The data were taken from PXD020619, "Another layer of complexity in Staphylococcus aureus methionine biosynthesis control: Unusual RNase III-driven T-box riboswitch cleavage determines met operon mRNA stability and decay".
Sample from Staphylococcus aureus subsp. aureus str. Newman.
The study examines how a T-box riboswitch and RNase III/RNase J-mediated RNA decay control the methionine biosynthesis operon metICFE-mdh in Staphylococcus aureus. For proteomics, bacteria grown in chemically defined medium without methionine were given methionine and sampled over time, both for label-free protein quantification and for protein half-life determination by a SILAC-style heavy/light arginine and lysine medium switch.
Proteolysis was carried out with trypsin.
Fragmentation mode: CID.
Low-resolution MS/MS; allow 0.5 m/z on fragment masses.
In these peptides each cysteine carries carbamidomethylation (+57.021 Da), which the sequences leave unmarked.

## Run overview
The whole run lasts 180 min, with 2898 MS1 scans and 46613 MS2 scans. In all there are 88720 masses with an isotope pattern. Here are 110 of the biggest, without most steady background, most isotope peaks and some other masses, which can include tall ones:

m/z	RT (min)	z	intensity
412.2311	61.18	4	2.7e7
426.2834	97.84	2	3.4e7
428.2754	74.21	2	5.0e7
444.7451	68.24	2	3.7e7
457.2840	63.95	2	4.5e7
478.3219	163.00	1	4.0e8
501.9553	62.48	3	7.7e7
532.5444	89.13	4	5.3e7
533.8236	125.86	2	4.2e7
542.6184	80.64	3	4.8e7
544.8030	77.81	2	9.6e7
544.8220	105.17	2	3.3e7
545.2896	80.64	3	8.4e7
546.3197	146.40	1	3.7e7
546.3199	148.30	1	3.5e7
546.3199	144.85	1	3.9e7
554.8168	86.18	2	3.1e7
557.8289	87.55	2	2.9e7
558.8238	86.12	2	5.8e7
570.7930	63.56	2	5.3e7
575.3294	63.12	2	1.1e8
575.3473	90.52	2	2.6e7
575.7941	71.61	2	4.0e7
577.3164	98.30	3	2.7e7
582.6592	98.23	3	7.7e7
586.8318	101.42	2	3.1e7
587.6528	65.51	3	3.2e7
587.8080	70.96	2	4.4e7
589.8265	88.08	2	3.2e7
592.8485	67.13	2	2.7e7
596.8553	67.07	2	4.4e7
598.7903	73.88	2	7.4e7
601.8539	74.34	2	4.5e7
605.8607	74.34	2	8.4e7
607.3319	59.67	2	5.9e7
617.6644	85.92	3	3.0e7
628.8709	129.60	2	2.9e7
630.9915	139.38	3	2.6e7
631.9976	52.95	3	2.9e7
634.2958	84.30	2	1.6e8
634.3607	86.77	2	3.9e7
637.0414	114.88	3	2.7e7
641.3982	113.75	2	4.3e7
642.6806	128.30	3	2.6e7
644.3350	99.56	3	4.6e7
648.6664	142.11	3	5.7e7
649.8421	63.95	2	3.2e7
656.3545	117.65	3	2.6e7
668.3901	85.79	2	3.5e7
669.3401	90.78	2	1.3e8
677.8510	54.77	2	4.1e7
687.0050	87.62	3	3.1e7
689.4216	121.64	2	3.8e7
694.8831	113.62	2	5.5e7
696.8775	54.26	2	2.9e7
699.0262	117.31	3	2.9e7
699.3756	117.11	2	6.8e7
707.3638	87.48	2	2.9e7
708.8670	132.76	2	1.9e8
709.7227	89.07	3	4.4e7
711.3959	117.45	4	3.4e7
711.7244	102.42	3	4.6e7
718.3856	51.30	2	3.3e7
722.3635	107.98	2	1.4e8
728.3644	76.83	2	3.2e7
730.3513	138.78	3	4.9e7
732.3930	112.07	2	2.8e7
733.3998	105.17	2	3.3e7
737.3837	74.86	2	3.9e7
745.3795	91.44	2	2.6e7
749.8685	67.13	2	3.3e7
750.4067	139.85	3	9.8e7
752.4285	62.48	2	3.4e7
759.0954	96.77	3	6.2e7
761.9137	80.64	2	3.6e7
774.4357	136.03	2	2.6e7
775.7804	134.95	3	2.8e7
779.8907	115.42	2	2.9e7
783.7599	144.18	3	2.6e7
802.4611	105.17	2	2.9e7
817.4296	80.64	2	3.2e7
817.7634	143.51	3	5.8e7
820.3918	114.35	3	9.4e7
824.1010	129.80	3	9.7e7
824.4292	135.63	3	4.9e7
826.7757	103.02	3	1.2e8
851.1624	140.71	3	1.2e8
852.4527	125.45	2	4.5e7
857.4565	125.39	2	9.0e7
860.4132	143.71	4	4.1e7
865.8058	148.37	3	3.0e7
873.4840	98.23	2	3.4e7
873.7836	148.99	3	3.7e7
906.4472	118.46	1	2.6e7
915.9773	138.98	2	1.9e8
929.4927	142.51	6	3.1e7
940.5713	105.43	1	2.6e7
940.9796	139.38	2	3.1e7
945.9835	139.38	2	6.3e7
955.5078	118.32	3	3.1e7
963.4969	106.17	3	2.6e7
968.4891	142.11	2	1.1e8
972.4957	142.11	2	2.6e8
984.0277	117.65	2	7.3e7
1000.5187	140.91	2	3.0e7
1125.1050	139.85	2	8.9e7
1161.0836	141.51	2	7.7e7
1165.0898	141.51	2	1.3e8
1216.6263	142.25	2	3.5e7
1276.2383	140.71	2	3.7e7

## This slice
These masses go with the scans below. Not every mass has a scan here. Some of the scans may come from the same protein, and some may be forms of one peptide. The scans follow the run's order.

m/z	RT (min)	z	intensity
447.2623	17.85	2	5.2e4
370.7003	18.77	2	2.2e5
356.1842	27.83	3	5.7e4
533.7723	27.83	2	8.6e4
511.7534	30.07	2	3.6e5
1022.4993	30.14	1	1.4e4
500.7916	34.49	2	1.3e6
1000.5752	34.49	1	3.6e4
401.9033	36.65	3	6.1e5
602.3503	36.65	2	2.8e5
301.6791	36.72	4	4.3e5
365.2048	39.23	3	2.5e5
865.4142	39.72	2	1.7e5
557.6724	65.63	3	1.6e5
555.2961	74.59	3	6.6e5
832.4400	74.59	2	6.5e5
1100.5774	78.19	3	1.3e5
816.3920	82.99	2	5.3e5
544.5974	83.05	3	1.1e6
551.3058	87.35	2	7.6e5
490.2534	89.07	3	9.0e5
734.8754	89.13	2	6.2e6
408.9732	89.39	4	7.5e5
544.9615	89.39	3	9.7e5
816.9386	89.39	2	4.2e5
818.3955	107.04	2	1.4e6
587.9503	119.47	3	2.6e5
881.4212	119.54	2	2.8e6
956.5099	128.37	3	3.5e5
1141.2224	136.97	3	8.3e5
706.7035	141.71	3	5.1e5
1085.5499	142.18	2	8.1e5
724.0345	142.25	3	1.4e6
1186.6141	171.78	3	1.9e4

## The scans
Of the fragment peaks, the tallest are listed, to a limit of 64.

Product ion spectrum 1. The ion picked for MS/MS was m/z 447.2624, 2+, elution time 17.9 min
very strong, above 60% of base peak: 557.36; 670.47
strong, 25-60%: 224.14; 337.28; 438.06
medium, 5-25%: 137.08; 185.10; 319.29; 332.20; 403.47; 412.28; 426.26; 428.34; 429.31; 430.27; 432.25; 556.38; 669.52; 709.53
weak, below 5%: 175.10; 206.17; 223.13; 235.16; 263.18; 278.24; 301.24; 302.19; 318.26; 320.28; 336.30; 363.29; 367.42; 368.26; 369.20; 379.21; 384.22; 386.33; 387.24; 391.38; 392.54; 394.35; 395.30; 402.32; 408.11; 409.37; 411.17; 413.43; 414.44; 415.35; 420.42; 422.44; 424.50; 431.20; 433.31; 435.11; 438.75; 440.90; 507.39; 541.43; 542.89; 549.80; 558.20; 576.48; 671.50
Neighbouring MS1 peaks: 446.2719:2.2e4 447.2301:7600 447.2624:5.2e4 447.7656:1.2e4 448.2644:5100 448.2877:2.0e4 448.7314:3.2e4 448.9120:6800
Assigned peaks: 185.10 = y1; 206.17 = b2-H2O; 224.14 = b2; 319.29 = b3-H2O; 337.28 = b3; 387.24 = y3; 426.26 = y4-H2O; 438.06 = parent-H2O++; 507.39 = b5; 557.36 = y5; 558.20 = y5 isotope; 576.48 = b6-H2O; 670.47 = y6; 671.50 = y6 isotope; 709.53 = b7
Rank 1: SK(+8.01)IIGSDR(+10.01), 0.99

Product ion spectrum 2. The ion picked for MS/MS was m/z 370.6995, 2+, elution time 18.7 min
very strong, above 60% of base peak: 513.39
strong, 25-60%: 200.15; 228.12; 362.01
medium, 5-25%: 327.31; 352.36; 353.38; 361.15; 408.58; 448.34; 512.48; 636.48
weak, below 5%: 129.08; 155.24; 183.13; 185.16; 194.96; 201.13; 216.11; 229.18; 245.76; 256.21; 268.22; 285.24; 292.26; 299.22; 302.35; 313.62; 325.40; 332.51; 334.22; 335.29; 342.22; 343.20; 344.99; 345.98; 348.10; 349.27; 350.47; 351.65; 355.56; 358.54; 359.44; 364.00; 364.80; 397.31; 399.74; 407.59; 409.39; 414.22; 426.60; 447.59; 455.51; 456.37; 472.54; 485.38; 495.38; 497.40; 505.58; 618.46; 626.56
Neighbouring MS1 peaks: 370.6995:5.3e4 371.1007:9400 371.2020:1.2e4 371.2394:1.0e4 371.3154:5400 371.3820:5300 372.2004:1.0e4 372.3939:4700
Assigned peaks: 185.16 = y1; 200.15 = a2; 228.12 = b2; 285.24 = b3; 327.31 = y3; 362.01 = parent-H2O++; 414.22 = b4; 456.37 = y4; 495.38 = y5-H2O; 513.39 = y5
Rank 1: NLGEAAR(+10.01), 0.99

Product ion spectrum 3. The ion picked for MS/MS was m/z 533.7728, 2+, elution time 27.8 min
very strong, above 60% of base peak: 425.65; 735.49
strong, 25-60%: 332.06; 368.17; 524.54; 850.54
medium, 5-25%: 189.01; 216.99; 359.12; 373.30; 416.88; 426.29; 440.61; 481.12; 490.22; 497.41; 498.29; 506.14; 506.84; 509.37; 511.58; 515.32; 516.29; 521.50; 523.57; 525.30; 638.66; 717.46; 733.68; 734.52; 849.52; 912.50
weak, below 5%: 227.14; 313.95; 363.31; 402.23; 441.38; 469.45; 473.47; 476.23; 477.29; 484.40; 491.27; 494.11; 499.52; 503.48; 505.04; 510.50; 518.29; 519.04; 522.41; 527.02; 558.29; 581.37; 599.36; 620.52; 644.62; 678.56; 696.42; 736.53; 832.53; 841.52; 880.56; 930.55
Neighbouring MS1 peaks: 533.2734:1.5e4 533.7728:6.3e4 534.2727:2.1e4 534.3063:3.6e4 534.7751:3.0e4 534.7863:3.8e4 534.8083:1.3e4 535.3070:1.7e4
Assigned peaks: 189.01 = a2; 216.99 = b2; 332.06 = b3; 368.17 = y6++; 373.30 = y3; 416.88 = y7-H2O++; 425.65 = y7++; 490.22 = y8++; 509.37 = y4; 510.50 = y4 isotope; 524.54 = parent-H2O++; 558.29 = b5; 717.46 = y6-H2O; 735.49 = y6; 736.53 = y6 isotope; 832.53 = y7-H2O; 841.52 = b7; 850.54 = y7; 912.50 = b8
Rank 1: SEDPEK(+8.01)FAK(+8.01), 0.99

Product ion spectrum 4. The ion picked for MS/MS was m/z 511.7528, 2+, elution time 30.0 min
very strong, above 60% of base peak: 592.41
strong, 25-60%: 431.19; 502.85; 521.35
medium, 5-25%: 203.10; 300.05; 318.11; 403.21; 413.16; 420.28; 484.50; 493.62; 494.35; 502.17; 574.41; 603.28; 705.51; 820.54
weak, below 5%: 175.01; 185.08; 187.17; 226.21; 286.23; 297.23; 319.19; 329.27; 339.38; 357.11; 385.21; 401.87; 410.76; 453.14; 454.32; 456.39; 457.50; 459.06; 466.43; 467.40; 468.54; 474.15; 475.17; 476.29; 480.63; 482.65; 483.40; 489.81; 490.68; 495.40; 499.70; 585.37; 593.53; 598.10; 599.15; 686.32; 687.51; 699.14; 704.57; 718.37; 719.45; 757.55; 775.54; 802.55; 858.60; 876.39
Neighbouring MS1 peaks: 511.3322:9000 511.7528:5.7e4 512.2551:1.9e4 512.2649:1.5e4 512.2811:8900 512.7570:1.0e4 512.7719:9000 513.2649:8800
Assigned peaks: 175.01 = a2; 185.08 = b2-H2O; 203.10 = b2; 300.05 = b3-H2O; 318.11 = b3; 319.19 = y3; 403.21 = a4 or y4-NH3; 410.76 = y8++; 413.16 = b4-H2O; 420.28 = y4; 431.19 = b4; 454.32 = y9++; 502.17 = b5; 502.85 = parent-H2O++; 521.35 = y5; 574.41 = y6-H2O; 585.37 = b6-H2O; 592.41 = y6; 593.53 = y6 isotope; 603.28 = b6; 705.51 = y7; 820.54 = y8; 876.39 = b9
Rank 1: DSDIATTATK, 0.99

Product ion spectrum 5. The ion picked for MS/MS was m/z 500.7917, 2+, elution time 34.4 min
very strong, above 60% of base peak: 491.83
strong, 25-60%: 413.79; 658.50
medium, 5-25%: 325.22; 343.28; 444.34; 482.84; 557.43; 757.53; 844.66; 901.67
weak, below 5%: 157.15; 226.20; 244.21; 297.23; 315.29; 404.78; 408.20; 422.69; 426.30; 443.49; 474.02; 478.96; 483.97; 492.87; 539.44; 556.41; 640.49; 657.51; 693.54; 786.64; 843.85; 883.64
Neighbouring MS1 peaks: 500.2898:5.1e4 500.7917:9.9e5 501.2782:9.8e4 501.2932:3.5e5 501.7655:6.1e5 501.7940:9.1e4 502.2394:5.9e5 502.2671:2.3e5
Assigned peaks: 157.15 = b2; 226.20 = b3-H2O; 244.21 = b3; 315.29 = a4; 413.79 = y8-H2O++; 422.69 = y8++; 491.83 = parent-H2O++; 658.50 = y6 or b7; 757.53 = y7; 844.66 = y8; 901.67 = y9
Rank 1: VGSVTLTSTK(+8.01), 0.99

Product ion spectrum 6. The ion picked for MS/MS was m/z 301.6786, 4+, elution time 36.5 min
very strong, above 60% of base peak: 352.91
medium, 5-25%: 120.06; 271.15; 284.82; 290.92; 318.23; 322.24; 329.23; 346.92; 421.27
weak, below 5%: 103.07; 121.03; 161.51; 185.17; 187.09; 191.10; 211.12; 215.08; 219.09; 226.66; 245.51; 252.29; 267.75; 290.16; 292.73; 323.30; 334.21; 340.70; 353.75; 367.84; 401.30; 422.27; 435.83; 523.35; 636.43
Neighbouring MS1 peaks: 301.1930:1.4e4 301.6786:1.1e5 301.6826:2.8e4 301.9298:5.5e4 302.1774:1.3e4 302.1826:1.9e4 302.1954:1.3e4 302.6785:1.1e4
Assigned peaks: 120.06 = immonium F; 191.10 = a2; 211.12 = y3++; 219.09 = b2; 290.92 = y7+++; 318.23 = y5++; 322.24 = y2; 329.23 = y8+++; 334.21 = b3; 346.92 = y9-H2O+++; 352.91 = y9+++; 367.84 = y6++; 421.27 = y3; 422.27 = y3 isotope; 435.83 = y7++
Rank 1: FADK(+8.01)VTIVHR(+10.01), 0.99

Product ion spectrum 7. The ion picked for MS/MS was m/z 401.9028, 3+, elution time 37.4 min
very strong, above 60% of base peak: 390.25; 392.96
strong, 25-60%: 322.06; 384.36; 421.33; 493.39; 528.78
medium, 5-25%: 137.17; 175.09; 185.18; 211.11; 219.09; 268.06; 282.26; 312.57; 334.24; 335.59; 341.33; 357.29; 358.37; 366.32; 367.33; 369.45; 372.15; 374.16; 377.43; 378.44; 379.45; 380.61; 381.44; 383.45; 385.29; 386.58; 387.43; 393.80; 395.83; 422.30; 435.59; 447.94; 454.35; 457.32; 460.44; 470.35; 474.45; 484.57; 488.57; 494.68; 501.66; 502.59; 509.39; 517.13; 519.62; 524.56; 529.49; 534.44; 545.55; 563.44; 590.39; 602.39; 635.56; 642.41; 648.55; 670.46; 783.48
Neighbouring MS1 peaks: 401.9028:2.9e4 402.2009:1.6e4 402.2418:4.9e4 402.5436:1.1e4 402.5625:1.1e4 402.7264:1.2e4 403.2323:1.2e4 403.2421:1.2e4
Same neutral mass as scan 6, in a different charge state. The peaks in common include scan 6's b2, b3, y2 and y3.
Assigned peaks: 185.18 = y1; 219.09 = b2; 322.06 = y2; 334.24 = b3; 383.45 = b7-H2O++; 421.33 = y3; 422.30 = y3 isotope; 470.35 = b4; 493.39 = y8++; 528.78 = y9++; 534.44 = y4; 635.56 = y5; 670.46 = b6; 783.48 = b7
Rank 1: FADK(+8.01)VTIVHR(+10.01), 0.99

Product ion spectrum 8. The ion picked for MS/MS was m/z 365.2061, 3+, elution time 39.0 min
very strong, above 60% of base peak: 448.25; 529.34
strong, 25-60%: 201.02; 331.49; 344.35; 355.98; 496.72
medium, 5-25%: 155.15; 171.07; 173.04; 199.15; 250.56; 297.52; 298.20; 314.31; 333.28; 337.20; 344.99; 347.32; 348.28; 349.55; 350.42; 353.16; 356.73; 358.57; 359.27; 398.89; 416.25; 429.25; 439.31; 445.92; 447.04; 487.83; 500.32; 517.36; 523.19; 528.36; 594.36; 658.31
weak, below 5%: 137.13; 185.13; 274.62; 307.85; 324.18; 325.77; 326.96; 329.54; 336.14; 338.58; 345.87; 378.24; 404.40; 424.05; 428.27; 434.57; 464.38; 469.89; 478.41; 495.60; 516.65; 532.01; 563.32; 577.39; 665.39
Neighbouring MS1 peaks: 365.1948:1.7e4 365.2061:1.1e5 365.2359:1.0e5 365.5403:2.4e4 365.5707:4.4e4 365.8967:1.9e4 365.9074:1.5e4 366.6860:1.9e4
Assigned peaks: 185.13 = y1; 298.20 = y2; 333.28 = b7++; 337.20 = b3; 429.25 = y3; 448.25 = b4-H2O; 464.38 = y9++; 500.32 = y4; 523.19 = b5; 594.36 = b6; 665.39 = b7
Rank 1: R(+10.01)IGEGAAMLR(+10.01), 0.99

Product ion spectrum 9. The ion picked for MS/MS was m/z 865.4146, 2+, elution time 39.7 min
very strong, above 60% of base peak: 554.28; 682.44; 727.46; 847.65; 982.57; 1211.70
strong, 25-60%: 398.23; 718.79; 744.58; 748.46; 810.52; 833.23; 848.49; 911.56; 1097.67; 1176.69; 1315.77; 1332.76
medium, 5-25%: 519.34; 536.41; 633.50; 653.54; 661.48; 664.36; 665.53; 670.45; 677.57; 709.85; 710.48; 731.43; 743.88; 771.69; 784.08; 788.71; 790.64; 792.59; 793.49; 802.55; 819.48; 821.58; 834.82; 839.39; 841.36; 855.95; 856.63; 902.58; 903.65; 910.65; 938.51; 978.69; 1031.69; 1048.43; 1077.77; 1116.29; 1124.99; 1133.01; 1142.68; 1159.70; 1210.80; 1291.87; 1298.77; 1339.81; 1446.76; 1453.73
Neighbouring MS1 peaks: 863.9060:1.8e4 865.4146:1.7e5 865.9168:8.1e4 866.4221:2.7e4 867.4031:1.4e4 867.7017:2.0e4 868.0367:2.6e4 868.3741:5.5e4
Assigned peaks: 398.23 = y3; 519.34 = b4; 536.41 = y5-H2O; 554.28 = y5; 633.50 = b5; 670.45 = y12++; 682.44 = y6; 727.46 = y13++; 731.43 = b6-NH3; 748.46 = b6; 784.08 = y14++; 793.49 = y7-NH3; 810.52 = y7; 819.48 = b7; 856.63 = parent-H2O++; 902.58 = b8-H2O; 911.56 = y8; 982.57 = y9; 1048.43 = b9; 1097.67 = y10; 1176.69 = b10; 1211.70 = y11; 1315.77 = b12-NH3; 1332.76 = b12; 1339.81 = y12; 1446.76 = b13; 1453.73 = y13
Rank 1: YLNQNDATQQGVNEK(+8.01), 0.99

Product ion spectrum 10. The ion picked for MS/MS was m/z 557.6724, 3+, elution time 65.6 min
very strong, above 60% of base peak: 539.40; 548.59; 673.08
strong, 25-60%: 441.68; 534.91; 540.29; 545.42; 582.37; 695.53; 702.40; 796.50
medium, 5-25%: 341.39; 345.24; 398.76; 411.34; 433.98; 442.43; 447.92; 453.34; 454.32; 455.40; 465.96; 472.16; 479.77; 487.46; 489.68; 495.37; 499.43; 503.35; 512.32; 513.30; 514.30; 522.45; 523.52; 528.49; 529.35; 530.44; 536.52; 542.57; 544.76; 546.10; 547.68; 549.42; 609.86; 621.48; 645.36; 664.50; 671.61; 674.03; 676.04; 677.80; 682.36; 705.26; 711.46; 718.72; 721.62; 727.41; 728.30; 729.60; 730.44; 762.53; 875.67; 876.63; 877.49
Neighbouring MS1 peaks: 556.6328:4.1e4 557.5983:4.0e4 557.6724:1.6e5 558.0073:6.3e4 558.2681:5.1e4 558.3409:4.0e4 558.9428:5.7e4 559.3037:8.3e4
Assigned peaks: 398.76 = y7++; 453.34 = y4; 455.40 = y8++; 545.42 = b10++ or b5-NH3; 582.37 = y5; 695.53 = y6; 711.46 = y13++; 762.53 = b7; 796.50 = y7; 875.67 = b8; 876.63 = b8 isotope
Rank 1: IK(+8.01)PQSTVITLEIQGK(+8.01), 0.99

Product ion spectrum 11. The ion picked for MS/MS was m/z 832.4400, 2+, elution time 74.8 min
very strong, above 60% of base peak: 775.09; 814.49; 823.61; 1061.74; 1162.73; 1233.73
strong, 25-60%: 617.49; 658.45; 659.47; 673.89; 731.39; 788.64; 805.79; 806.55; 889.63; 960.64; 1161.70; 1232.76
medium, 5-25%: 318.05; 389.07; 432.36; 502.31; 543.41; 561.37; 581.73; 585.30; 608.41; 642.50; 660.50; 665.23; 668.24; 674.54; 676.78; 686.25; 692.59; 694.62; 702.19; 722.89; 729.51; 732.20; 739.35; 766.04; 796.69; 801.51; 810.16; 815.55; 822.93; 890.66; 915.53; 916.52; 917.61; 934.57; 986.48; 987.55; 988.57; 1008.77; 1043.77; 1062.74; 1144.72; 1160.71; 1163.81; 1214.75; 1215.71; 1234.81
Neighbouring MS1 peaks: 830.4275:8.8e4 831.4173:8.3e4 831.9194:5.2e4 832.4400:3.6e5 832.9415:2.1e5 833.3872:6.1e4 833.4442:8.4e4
Compared with scan 4, the neutral mass is about 641.37 Da heavier. Recurring here: scan 4's b3 and b5. Shifted by that mass, divided by the ion's charge: that scan's y3 to 960.64 (y9 here), y4 to 1061.74 (y10 here), y5 to 1162.73 (y11 here), y6 to 1233.73 (y12 here), y8++ to 731.39 (y14++ here).
Assigned peaks: 318.05 = b3; 432.36 = y4; 502.31 = b5; 543.41 = y5-H2O; 561.37 = y5; 585.30 = b6-H2O; 617.49 = y12++; 642.50 = y6-H2O; 660.50 = y6; 731.39 = y14++; 775.09 = y15++; 788.64 = y7; 823.61 = parent-H2O++; 889.63 = y8; 890.66 = y8 isotope; 960.64 = y9; 986.48 = b10-H2O; 987.55 = b10-NH3; 1061.74 = y10; 1062.74 = y10 isotope; 1144.72 = y11-H2O; 1162.73 = y11; 1163.81 = y11 isotope; 1214.75 = b12-H2O; 1215.71 = b12-NH3 or y12-H2O; 1232.76 = b12; 1233.73 = y12; 1234.81 = y12 isotope
Rank 1: DSDIATTATKVELATK, 0.99

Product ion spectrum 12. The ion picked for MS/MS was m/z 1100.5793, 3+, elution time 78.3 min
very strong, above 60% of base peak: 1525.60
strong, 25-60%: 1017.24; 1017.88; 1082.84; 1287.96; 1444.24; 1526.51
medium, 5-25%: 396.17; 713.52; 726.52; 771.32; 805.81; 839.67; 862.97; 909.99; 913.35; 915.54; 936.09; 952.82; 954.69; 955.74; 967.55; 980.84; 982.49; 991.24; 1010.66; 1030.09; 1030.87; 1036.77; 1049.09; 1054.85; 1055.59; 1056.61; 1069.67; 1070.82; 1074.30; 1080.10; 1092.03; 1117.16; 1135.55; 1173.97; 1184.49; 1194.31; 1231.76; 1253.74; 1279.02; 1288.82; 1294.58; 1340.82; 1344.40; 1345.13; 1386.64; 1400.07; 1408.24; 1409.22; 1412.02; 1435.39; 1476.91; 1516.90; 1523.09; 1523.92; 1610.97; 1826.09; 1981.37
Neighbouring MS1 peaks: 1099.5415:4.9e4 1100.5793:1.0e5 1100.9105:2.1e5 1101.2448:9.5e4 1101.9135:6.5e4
Assigned peaks: 396.17 = b3-H2O; 713.52 = y7; 726.52 = b6; 839.67 = b7; 913.35 = y18++; 915.54 = y9; 936.09 = b17-H2O++; 954.69 = b8; 980.84 = b18++; 991.24 = y20++; 1069.67 = b9; 1070.82 = b9 isotope; 1135.55 = b21++; 1173.97 = y23++; 1253.74 = y12; 1287.96 = y25++; 1294.58 = b24++; 1340.82 = y13; 1344.40 = y26++; 1386.64 = b26++; 1408.24 = y27++; 1412.02 = y14; 1444.24 = y28++; 1523.09 = b29++; 1525.60 = y29++; 1610.97 = y16
Rank 1: HIYAQIIDDNK(+8.01)GVTLAQASSK(+8.01)DSDIATTATK(+8.01), 0.99

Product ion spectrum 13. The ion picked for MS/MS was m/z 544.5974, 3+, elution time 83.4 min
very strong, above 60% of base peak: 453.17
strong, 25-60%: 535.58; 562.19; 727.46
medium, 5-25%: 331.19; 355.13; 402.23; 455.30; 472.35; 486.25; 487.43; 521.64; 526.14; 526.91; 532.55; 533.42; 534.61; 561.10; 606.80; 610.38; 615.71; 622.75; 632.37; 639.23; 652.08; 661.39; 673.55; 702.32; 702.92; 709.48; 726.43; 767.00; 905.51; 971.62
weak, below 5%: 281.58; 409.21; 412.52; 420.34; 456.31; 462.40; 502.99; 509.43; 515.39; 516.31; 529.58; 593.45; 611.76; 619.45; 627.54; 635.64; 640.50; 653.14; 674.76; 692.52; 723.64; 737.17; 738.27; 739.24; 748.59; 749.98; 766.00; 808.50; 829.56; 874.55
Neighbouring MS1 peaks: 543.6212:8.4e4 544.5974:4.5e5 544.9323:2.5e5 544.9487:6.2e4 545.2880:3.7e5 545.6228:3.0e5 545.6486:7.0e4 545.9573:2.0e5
Assigned peaks: 402.23 = y3; 453.17 = y7++; 526.91 = b9-H2O++; 535.58 = b9++; 562.19 = y4; 610.38 = b5-H2O; 615.71 = b10++; 661.39 = y5; 727.46 = b6; 808.50 = y6; 905.51 = y7; 971.62 = b8
Rank 1: K(+8.01)DQFTVPFVCGCR(+10.01), 0.99

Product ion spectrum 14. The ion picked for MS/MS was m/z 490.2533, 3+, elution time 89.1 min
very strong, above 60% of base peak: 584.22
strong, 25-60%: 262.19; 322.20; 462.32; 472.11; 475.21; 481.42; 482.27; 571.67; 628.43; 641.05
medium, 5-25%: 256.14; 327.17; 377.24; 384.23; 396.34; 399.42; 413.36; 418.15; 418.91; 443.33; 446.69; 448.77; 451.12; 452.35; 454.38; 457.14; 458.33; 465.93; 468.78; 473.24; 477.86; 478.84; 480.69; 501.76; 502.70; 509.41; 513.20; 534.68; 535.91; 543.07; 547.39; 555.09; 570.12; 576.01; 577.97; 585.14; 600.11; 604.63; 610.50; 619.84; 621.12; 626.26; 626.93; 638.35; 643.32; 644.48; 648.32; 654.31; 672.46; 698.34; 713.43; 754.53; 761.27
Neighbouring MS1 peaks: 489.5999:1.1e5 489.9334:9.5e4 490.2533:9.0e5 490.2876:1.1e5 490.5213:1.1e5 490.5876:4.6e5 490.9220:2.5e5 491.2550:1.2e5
Assigned peaks: 256.14 = y2; 327.17 = b4; 384.23 = y3; 399.42 = y7++; 443.33 = b9++; 448.77 = y8++; 458.33 = b5; 513.20 = y4; 571.67 = y10++; 584.22 = y5; 585.14 = y5 isotope; 628.43 = y11++; 672.46 = b7; 698.34 = y6
Rank 1: GGVIMDVVNAEQAR(+10.01), 0.99

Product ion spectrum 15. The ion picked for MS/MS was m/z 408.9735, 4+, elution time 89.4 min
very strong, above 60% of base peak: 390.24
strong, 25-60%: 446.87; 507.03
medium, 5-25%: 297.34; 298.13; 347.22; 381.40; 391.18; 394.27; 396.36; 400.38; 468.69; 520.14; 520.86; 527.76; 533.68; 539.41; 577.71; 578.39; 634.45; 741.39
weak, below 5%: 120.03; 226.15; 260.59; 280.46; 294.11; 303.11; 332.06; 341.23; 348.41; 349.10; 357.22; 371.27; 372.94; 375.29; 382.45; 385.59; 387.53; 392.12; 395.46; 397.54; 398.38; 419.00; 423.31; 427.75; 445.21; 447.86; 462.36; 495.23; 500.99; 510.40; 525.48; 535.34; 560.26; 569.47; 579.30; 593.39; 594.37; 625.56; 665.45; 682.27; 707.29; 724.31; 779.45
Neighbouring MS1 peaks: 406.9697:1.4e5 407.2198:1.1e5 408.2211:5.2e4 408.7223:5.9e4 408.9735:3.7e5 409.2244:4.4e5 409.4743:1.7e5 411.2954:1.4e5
Assigned peaks: 371.27 = b6++; 381.40 = y6-H2O++; 390.24 = y6++; 446.87 = y7++; 468.69 = y11+++; 507.03 = y12+++; 520.14 = y8++; 577.71 = y9++; 593.39 = y5; 634.45 = y10++; 741.39 = b6; 779.45 = y6
Rank 1: NDK(+8.01)IDFIWSHTLK(+8.01), 0.99

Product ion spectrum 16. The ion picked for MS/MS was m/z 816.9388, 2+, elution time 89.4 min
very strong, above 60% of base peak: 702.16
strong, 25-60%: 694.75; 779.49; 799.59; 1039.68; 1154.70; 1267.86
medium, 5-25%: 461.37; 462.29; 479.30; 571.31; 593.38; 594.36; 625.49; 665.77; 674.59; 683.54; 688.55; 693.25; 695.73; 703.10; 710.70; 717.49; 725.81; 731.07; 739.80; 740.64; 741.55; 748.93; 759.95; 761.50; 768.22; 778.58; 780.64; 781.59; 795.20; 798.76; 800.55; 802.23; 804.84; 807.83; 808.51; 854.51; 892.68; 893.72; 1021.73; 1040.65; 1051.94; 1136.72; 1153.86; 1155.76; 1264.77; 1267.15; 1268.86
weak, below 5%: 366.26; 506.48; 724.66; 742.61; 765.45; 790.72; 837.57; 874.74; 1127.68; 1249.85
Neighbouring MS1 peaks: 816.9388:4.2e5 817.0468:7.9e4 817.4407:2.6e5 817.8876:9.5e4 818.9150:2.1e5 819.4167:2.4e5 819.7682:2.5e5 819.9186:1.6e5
Same neutral mass as scan 15, in a different charge state and at about the same time. Recurring here: scan 15's b6, y5 and y6.
Assigned peaks: 366.26 = b3; 461.37 = b4-H2O; 479.30 = b4; 506.48 = y4; 593.38 = y5; 594.36 = b5; 683.54 = b11++; 741.55 = b6; 742.61 = b6 isotope; 759.95 = y12++; 761.50 = y6-H2O; 779.49 = y6; 780.64 = y6 isotope; 807.83 = parent-H2O++; 837.57 = b7-NH3; 854.51 = b7; 892.68 = y7; 893.72 = y7 isotope; 1021.73 = y8-H2O; 1039.68 = y8; 1040.65 = b8; 1127.68 = b9; 1136.72 = y9-H2O; 1154.70 = y9; 1155.76 = y9 isotope; 1249.85 = y10-H2O; 1264.77 = b10; 1267.86 = y10; 1268.86 = y10 isotope
Rank 1: NDK(+8.01)IDFIWSHTLK(+8.01), 0.99

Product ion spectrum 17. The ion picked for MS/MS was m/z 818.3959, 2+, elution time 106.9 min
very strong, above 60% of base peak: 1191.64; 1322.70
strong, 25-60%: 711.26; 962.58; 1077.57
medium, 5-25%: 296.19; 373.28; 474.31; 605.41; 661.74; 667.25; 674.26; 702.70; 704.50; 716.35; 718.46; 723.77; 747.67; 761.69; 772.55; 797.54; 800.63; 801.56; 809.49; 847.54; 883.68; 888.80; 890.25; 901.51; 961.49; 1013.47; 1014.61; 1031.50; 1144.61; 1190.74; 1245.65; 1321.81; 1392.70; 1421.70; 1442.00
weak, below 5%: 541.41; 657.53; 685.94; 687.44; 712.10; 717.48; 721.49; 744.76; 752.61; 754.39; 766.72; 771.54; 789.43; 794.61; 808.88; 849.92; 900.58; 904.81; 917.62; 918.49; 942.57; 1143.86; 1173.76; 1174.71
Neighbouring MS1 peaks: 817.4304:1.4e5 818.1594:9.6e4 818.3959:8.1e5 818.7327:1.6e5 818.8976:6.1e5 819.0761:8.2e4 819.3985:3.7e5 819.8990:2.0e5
Assigned peaks: 296.19 = b3-H2O; 373.28 = y3; 474.31 = y4; 541.41 = b5-H2O; 605.41 = y5; 661.74 = y11++; 674.26 = b6; 711.26 = y12++; 718.46 = y6; 761.69 = y13++; 771.54 = b7-H2O; 789.43 = b7; 809.49 = parent-H2O++; 847.54 = y7; 900.58 = b8-H2O; 901.51 = b8-NH3; 918.49 = b8; 962.58 = y8; 1013.47 = b9-H2O; 1031.50 = b9; 1077.57 = y9; 1144.61 = b10-H2O; 1191.64 = y10; 1245.65 = b11-H2O; 1322.70 = y11; 1392.70 = b12-H2O; 1421.70 = y12
Rank 1: LTVMNDDEIMTFAK(+8.01), 0.99

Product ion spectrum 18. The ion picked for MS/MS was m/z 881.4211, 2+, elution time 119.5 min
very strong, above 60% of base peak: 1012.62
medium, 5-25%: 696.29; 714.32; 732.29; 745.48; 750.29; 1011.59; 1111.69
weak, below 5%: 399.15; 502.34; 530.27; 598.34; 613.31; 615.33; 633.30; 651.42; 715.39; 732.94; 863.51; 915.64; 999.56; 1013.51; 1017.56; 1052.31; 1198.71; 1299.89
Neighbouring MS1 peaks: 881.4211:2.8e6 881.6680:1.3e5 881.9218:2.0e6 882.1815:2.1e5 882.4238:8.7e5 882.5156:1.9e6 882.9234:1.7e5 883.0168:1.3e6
Assigned peaks: 399.15 = y3; 598.34 = y6; 633.30 = b6-H2O; 732.29 = b7-H2O; 745.48 = y7; 750.29 = b7; 999.56 = b10-H2O; 1012.62 = y10; 1013.51 = y10 isotope; 1017.56 = b10; 1111.69 = y11; 1198.71 = y12; 1299.89 = y13
Rank 1: DDMTTSVPGIFAAGDVR(+10.01), 0.99

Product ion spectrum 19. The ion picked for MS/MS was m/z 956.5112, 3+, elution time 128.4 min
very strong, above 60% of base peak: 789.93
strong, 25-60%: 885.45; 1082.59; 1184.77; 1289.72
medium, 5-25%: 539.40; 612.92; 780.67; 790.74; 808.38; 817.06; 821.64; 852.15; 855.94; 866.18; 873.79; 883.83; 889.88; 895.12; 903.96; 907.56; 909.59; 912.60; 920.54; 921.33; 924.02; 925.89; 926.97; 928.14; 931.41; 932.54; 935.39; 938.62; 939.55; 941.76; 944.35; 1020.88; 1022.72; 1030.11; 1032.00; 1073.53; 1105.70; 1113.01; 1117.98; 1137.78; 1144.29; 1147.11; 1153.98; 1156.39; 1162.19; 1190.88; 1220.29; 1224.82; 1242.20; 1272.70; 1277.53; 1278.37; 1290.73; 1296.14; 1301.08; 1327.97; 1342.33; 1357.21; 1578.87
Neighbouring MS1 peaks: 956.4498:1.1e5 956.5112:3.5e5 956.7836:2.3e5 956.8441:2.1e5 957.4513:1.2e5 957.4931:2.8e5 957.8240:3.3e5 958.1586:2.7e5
Assigned peaks: 789.93 = y14++; 909.59 = y8; 1022.72 = y9; 1030.11 = y19++; 1137.78 = y10; 1144.29 = b21++; 1162.19 = y21++; 1190.88 = b11; 1242.20 = y22++; 1272.70 = b12-NH3; 1289.72 = b12; 1290.73 = b12 isotope; 1342.33 = y24++; 1357.21 = b25++; 1578.87 = y14
Rank 1: AISLCQK(+8.01)PNLGVPSEQDINDVIEAIK(+8.01), 0.99

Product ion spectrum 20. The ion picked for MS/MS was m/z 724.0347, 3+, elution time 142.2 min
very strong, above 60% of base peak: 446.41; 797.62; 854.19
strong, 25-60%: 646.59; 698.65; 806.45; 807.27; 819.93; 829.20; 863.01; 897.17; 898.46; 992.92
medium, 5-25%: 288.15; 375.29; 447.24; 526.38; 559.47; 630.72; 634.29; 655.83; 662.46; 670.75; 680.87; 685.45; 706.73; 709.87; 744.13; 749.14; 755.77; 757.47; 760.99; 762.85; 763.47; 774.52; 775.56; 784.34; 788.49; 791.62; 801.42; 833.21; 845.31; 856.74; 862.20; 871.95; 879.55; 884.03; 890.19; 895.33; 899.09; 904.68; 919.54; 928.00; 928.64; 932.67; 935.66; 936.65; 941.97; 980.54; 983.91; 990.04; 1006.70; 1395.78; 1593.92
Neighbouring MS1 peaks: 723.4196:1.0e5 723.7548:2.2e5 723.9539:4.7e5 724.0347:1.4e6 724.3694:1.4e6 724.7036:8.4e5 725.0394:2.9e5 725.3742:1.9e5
Assigned peaks: 375.29 = y3; 446.41 = y4; 447.24 = y4 isotope; 559.47 = y5; 646.59 = y6; 662.46 = y17+++; 698.65 = b12++; 706.73 = y12++; 757.47 = y7-H2O; 762.85 = b13++; 775.56 = y7; 797.62 = b14-H2O++; 806.45 = b14++; 807.27 = y14++; 854.19 = b15-H2O++; 863.01 = b15++; 898.46 = b16++; 904.68 = y8; 928.00 = y16++; 941.97 = b17++; 992.92 = y17++; 1395.78 = b12; 1593.92 = b14-H2O
Rank 1: SVEIESIEHELEESIASLR, 0.99

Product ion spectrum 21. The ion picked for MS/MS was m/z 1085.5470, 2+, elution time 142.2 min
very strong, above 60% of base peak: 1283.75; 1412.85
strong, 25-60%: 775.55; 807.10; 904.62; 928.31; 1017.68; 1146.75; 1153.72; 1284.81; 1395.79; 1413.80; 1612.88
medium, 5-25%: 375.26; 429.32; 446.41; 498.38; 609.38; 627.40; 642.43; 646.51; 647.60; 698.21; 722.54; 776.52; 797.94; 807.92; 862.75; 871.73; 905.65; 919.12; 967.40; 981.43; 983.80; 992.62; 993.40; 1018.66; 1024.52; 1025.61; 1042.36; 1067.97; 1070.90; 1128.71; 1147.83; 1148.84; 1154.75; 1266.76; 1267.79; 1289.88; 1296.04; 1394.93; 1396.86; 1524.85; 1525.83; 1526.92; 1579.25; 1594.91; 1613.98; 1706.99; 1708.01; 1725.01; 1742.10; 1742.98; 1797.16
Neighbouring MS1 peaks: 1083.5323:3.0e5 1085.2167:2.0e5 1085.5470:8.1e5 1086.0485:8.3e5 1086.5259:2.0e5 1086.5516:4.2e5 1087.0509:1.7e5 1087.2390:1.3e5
The same neutral mass as scan 20, at another charge and at about the same time. Recurring here: that scan's y3, y4, y6, y7, y8, y14++, y16++ and y17++.
Assigned peaks: 375.26 = y3; 446.41 = y4; 627.40 = b6-H2O; 642.43 = y11++; 646.51 = y6; 647.60 = y6 isotope; 775.55 = y7; 776.52 = y7 isotope; 807.10 = y14++; 871.73 = y15++; 904.62 = y8; 905.65 = y8 isotope; 919.12 = y16-H2O++; 928.31 = y16++; 983.80 = y17-H2O++; 992.62 = y17++; 1017.68 = y9; 1018.66 = y9 isotope; 1024.52 = b9; 1025.61 = b9 isotope; 1042.36 = y18++; 1128.71 = y10-H2O; 1146.75 = y10; 1147.83 = y10 isotope; 1153.72 = b10; 1154.75 = b10 isotope; 1266.76 = b11; 1267.79 = b11 isotope; 1283.75 = y11; 1284.81 = y11 isotope; 1395.79 = b12; 1396.86 = b12 isotope; 1412.85 = y12; 1413.80 = y12 isotope; 1524.85 = b13; 1525.83 = y13; 1526.92 = y13 isotope; 1594.91 = y14-H2O; 1612.88 = y14; 1613.98 = y14 isotope; 1706.99 = b15-H2O; 1708.01 = b15-H2O isotope; 1742.10 = y15; 1742.98 = y15 isotope
Rank 1: SVEIESIEHELEESIASLR, 0.99

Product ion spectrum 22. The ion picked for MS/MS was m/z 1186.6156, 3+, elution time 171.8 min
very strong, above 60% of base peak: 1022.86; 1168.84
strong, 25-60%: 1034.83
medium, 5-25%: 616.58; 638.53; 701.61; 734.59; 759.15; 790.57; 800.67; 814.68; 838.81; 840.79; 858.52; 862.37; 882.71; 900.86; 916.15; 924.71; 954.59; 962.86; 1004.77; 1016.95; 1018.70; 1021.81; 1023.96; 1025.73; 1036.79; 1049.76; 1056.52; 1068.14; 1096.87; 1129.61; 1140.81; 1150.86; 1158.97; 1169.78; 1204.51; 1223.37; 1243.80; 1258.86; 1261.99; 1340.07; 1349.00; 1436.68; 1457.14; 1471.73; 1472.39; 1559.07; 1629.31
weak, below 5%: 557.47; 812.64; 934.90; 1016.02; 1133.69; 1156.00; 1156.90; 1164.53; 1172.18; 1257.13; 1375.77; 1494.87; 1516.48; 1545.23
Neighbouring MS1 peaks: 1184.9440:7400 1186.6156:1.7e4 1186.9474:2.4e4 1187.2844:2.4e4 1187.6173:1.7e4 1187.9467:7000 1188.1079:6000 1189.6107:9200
Assigned peaks: 616.58 = y6; 812.64 = b8; 840.79 = b18++; 862.37 = y8; 962.86 = b20++; 1018.70 = y10; 1025.73 = b11; 1096.87 = b12; 1133.69 = y11; 1168.84 = b24-H2O++; 1204.51 = b25-H2O++ or y12; 1243.80 = y13-H2O; 1261.99 = b26-H2O++ or y13; 1349.00 = b28++
Rank 1: LPVVNFAAGGVATPQDAALMMELGADGVFVGSGIFK(+8.01), 0.90

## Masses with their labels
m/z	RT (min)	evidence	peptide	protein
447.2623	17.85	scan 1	SK(+8.01)IIGSDR(+10.01)	pdxS
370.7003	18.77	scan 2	NLGEAAR(+10.01)	pdxS
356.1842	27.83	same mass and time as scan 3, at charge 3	SEDPEK(+8.01)FAK(+8.01)	pdxS
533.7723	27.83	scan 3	SEDPEK(+8.01)FAK(+8.01)	pdxS
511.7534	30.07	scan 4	DSDIATTATK	rplR
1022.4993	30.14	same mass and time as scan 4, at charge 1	DSDIATTATK	rplR
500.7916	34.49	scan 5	VGSVTLTSTK(+8.01)	trxB
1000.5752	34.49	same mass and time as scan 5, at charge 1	VGSVTLTSTK(+8.01)	trxB
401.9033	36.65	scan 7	FADK(+8.01)VTIVHR(+10.01)	trxB
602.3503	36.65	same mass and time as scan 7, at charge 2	FADK(+8.01)VTIVHR(+10.01)	trxB
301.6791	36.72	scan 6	FADK(+8.01)VTIVHR(+10.01)	trxB
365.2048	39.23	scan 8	R(+10.01)IGEGAAMLR(+10.01)	pdxS
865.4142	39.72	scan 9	YLNQNDATQQGVNEK(+8.01)	Uncharacterized protein (A0A0H3KFP6)
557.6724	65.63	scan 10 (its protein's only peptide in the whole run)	IK(+8.01)PQSTVITLEIQGK(+8.01)	rlmH (rests on one peptide)
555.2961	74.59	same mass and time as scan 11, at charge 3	DSDIATTATKVELATK	rplR
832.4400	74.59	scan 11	DSDIATTATKVELATK	rplR
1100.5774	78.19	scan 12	HIYAQIIDDNK(+8.01)GVTLAQASSK(+8.01)DSDIATTATK(+8.01)	rplR
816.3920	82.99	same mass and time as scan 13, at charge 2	K(+8.01)DQFTVPFVCGCR(+10.01)	pdxS
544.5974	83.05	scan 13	K(+8.01)DQFTVPFVCGCR(+10.01)	pdxS
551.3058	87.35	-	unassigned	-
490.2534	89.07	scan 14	GGVIMDVVNAEQAR(+10.01)	pdxS
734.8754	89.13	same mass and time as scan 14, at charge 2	GGVIMDVVNAEQAR(+10.01)	pdxS
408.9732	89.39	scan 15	NDK(+8.01)IDFIWSHTLK(+8.01)	trxB
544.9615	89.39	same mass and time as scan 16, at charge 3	NDK(+8.01)IDFIWSHTLK(+8.01)	trxB
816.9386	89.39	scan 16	NDK(+8.01)IDFIWSHTLK(+8.01)	trxB
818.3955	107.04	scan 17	LTVMNDDEIMTFAK(+8.01)	pdxS
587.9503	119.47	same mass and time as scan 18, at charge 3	DDMTTSVPGIFAAGDVR(+10.01)	trxB
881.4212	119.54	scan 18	DDMTTSVPGIFAAGDVR(+10.01)	trxB
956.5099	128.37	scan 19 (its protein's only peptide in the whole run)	AISLCQK(+8.01)PNLGVPSEQDINDVIEAIK(+8.01)	alsS (rests on one peptide)
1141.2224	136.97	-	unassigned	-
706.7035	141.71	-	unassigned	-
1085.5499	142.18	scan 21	SVEIESIEHELEESIASLR	perR
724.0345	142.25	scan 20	SVEIESIEHELEESIASLR	perR
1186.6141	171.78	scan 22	LPVVNFAAGGVATPQDAALMMELGADGVFVGSGIFK(+8.01)	pdxS

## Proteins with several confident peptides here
- Scans 1, 2, 3, 8, 13, 14, 17 and 22: 8 peptides of Pyridoxal 5'-phosphate synthase subunit PdxS (pdxS, A6QEH1). These scans cover residues 2-9, 20-33, 119-148, 175-188 and 206-250 of its 295 residues.
- Scans 4, 11 and 12: 3 peptides of Large ribosomal subunit protein uL18 (rplR, A6QJ76). These scans cover residues 39-75 of its 119 residues.
- Scans 5, 6, 7, 15, 16 and 18: 4 peptides of Thioredoxin reductase (trxB, P66010). These scans cover residues 166-175, 192-204, 213-222 and 263-279 of its 311 residues.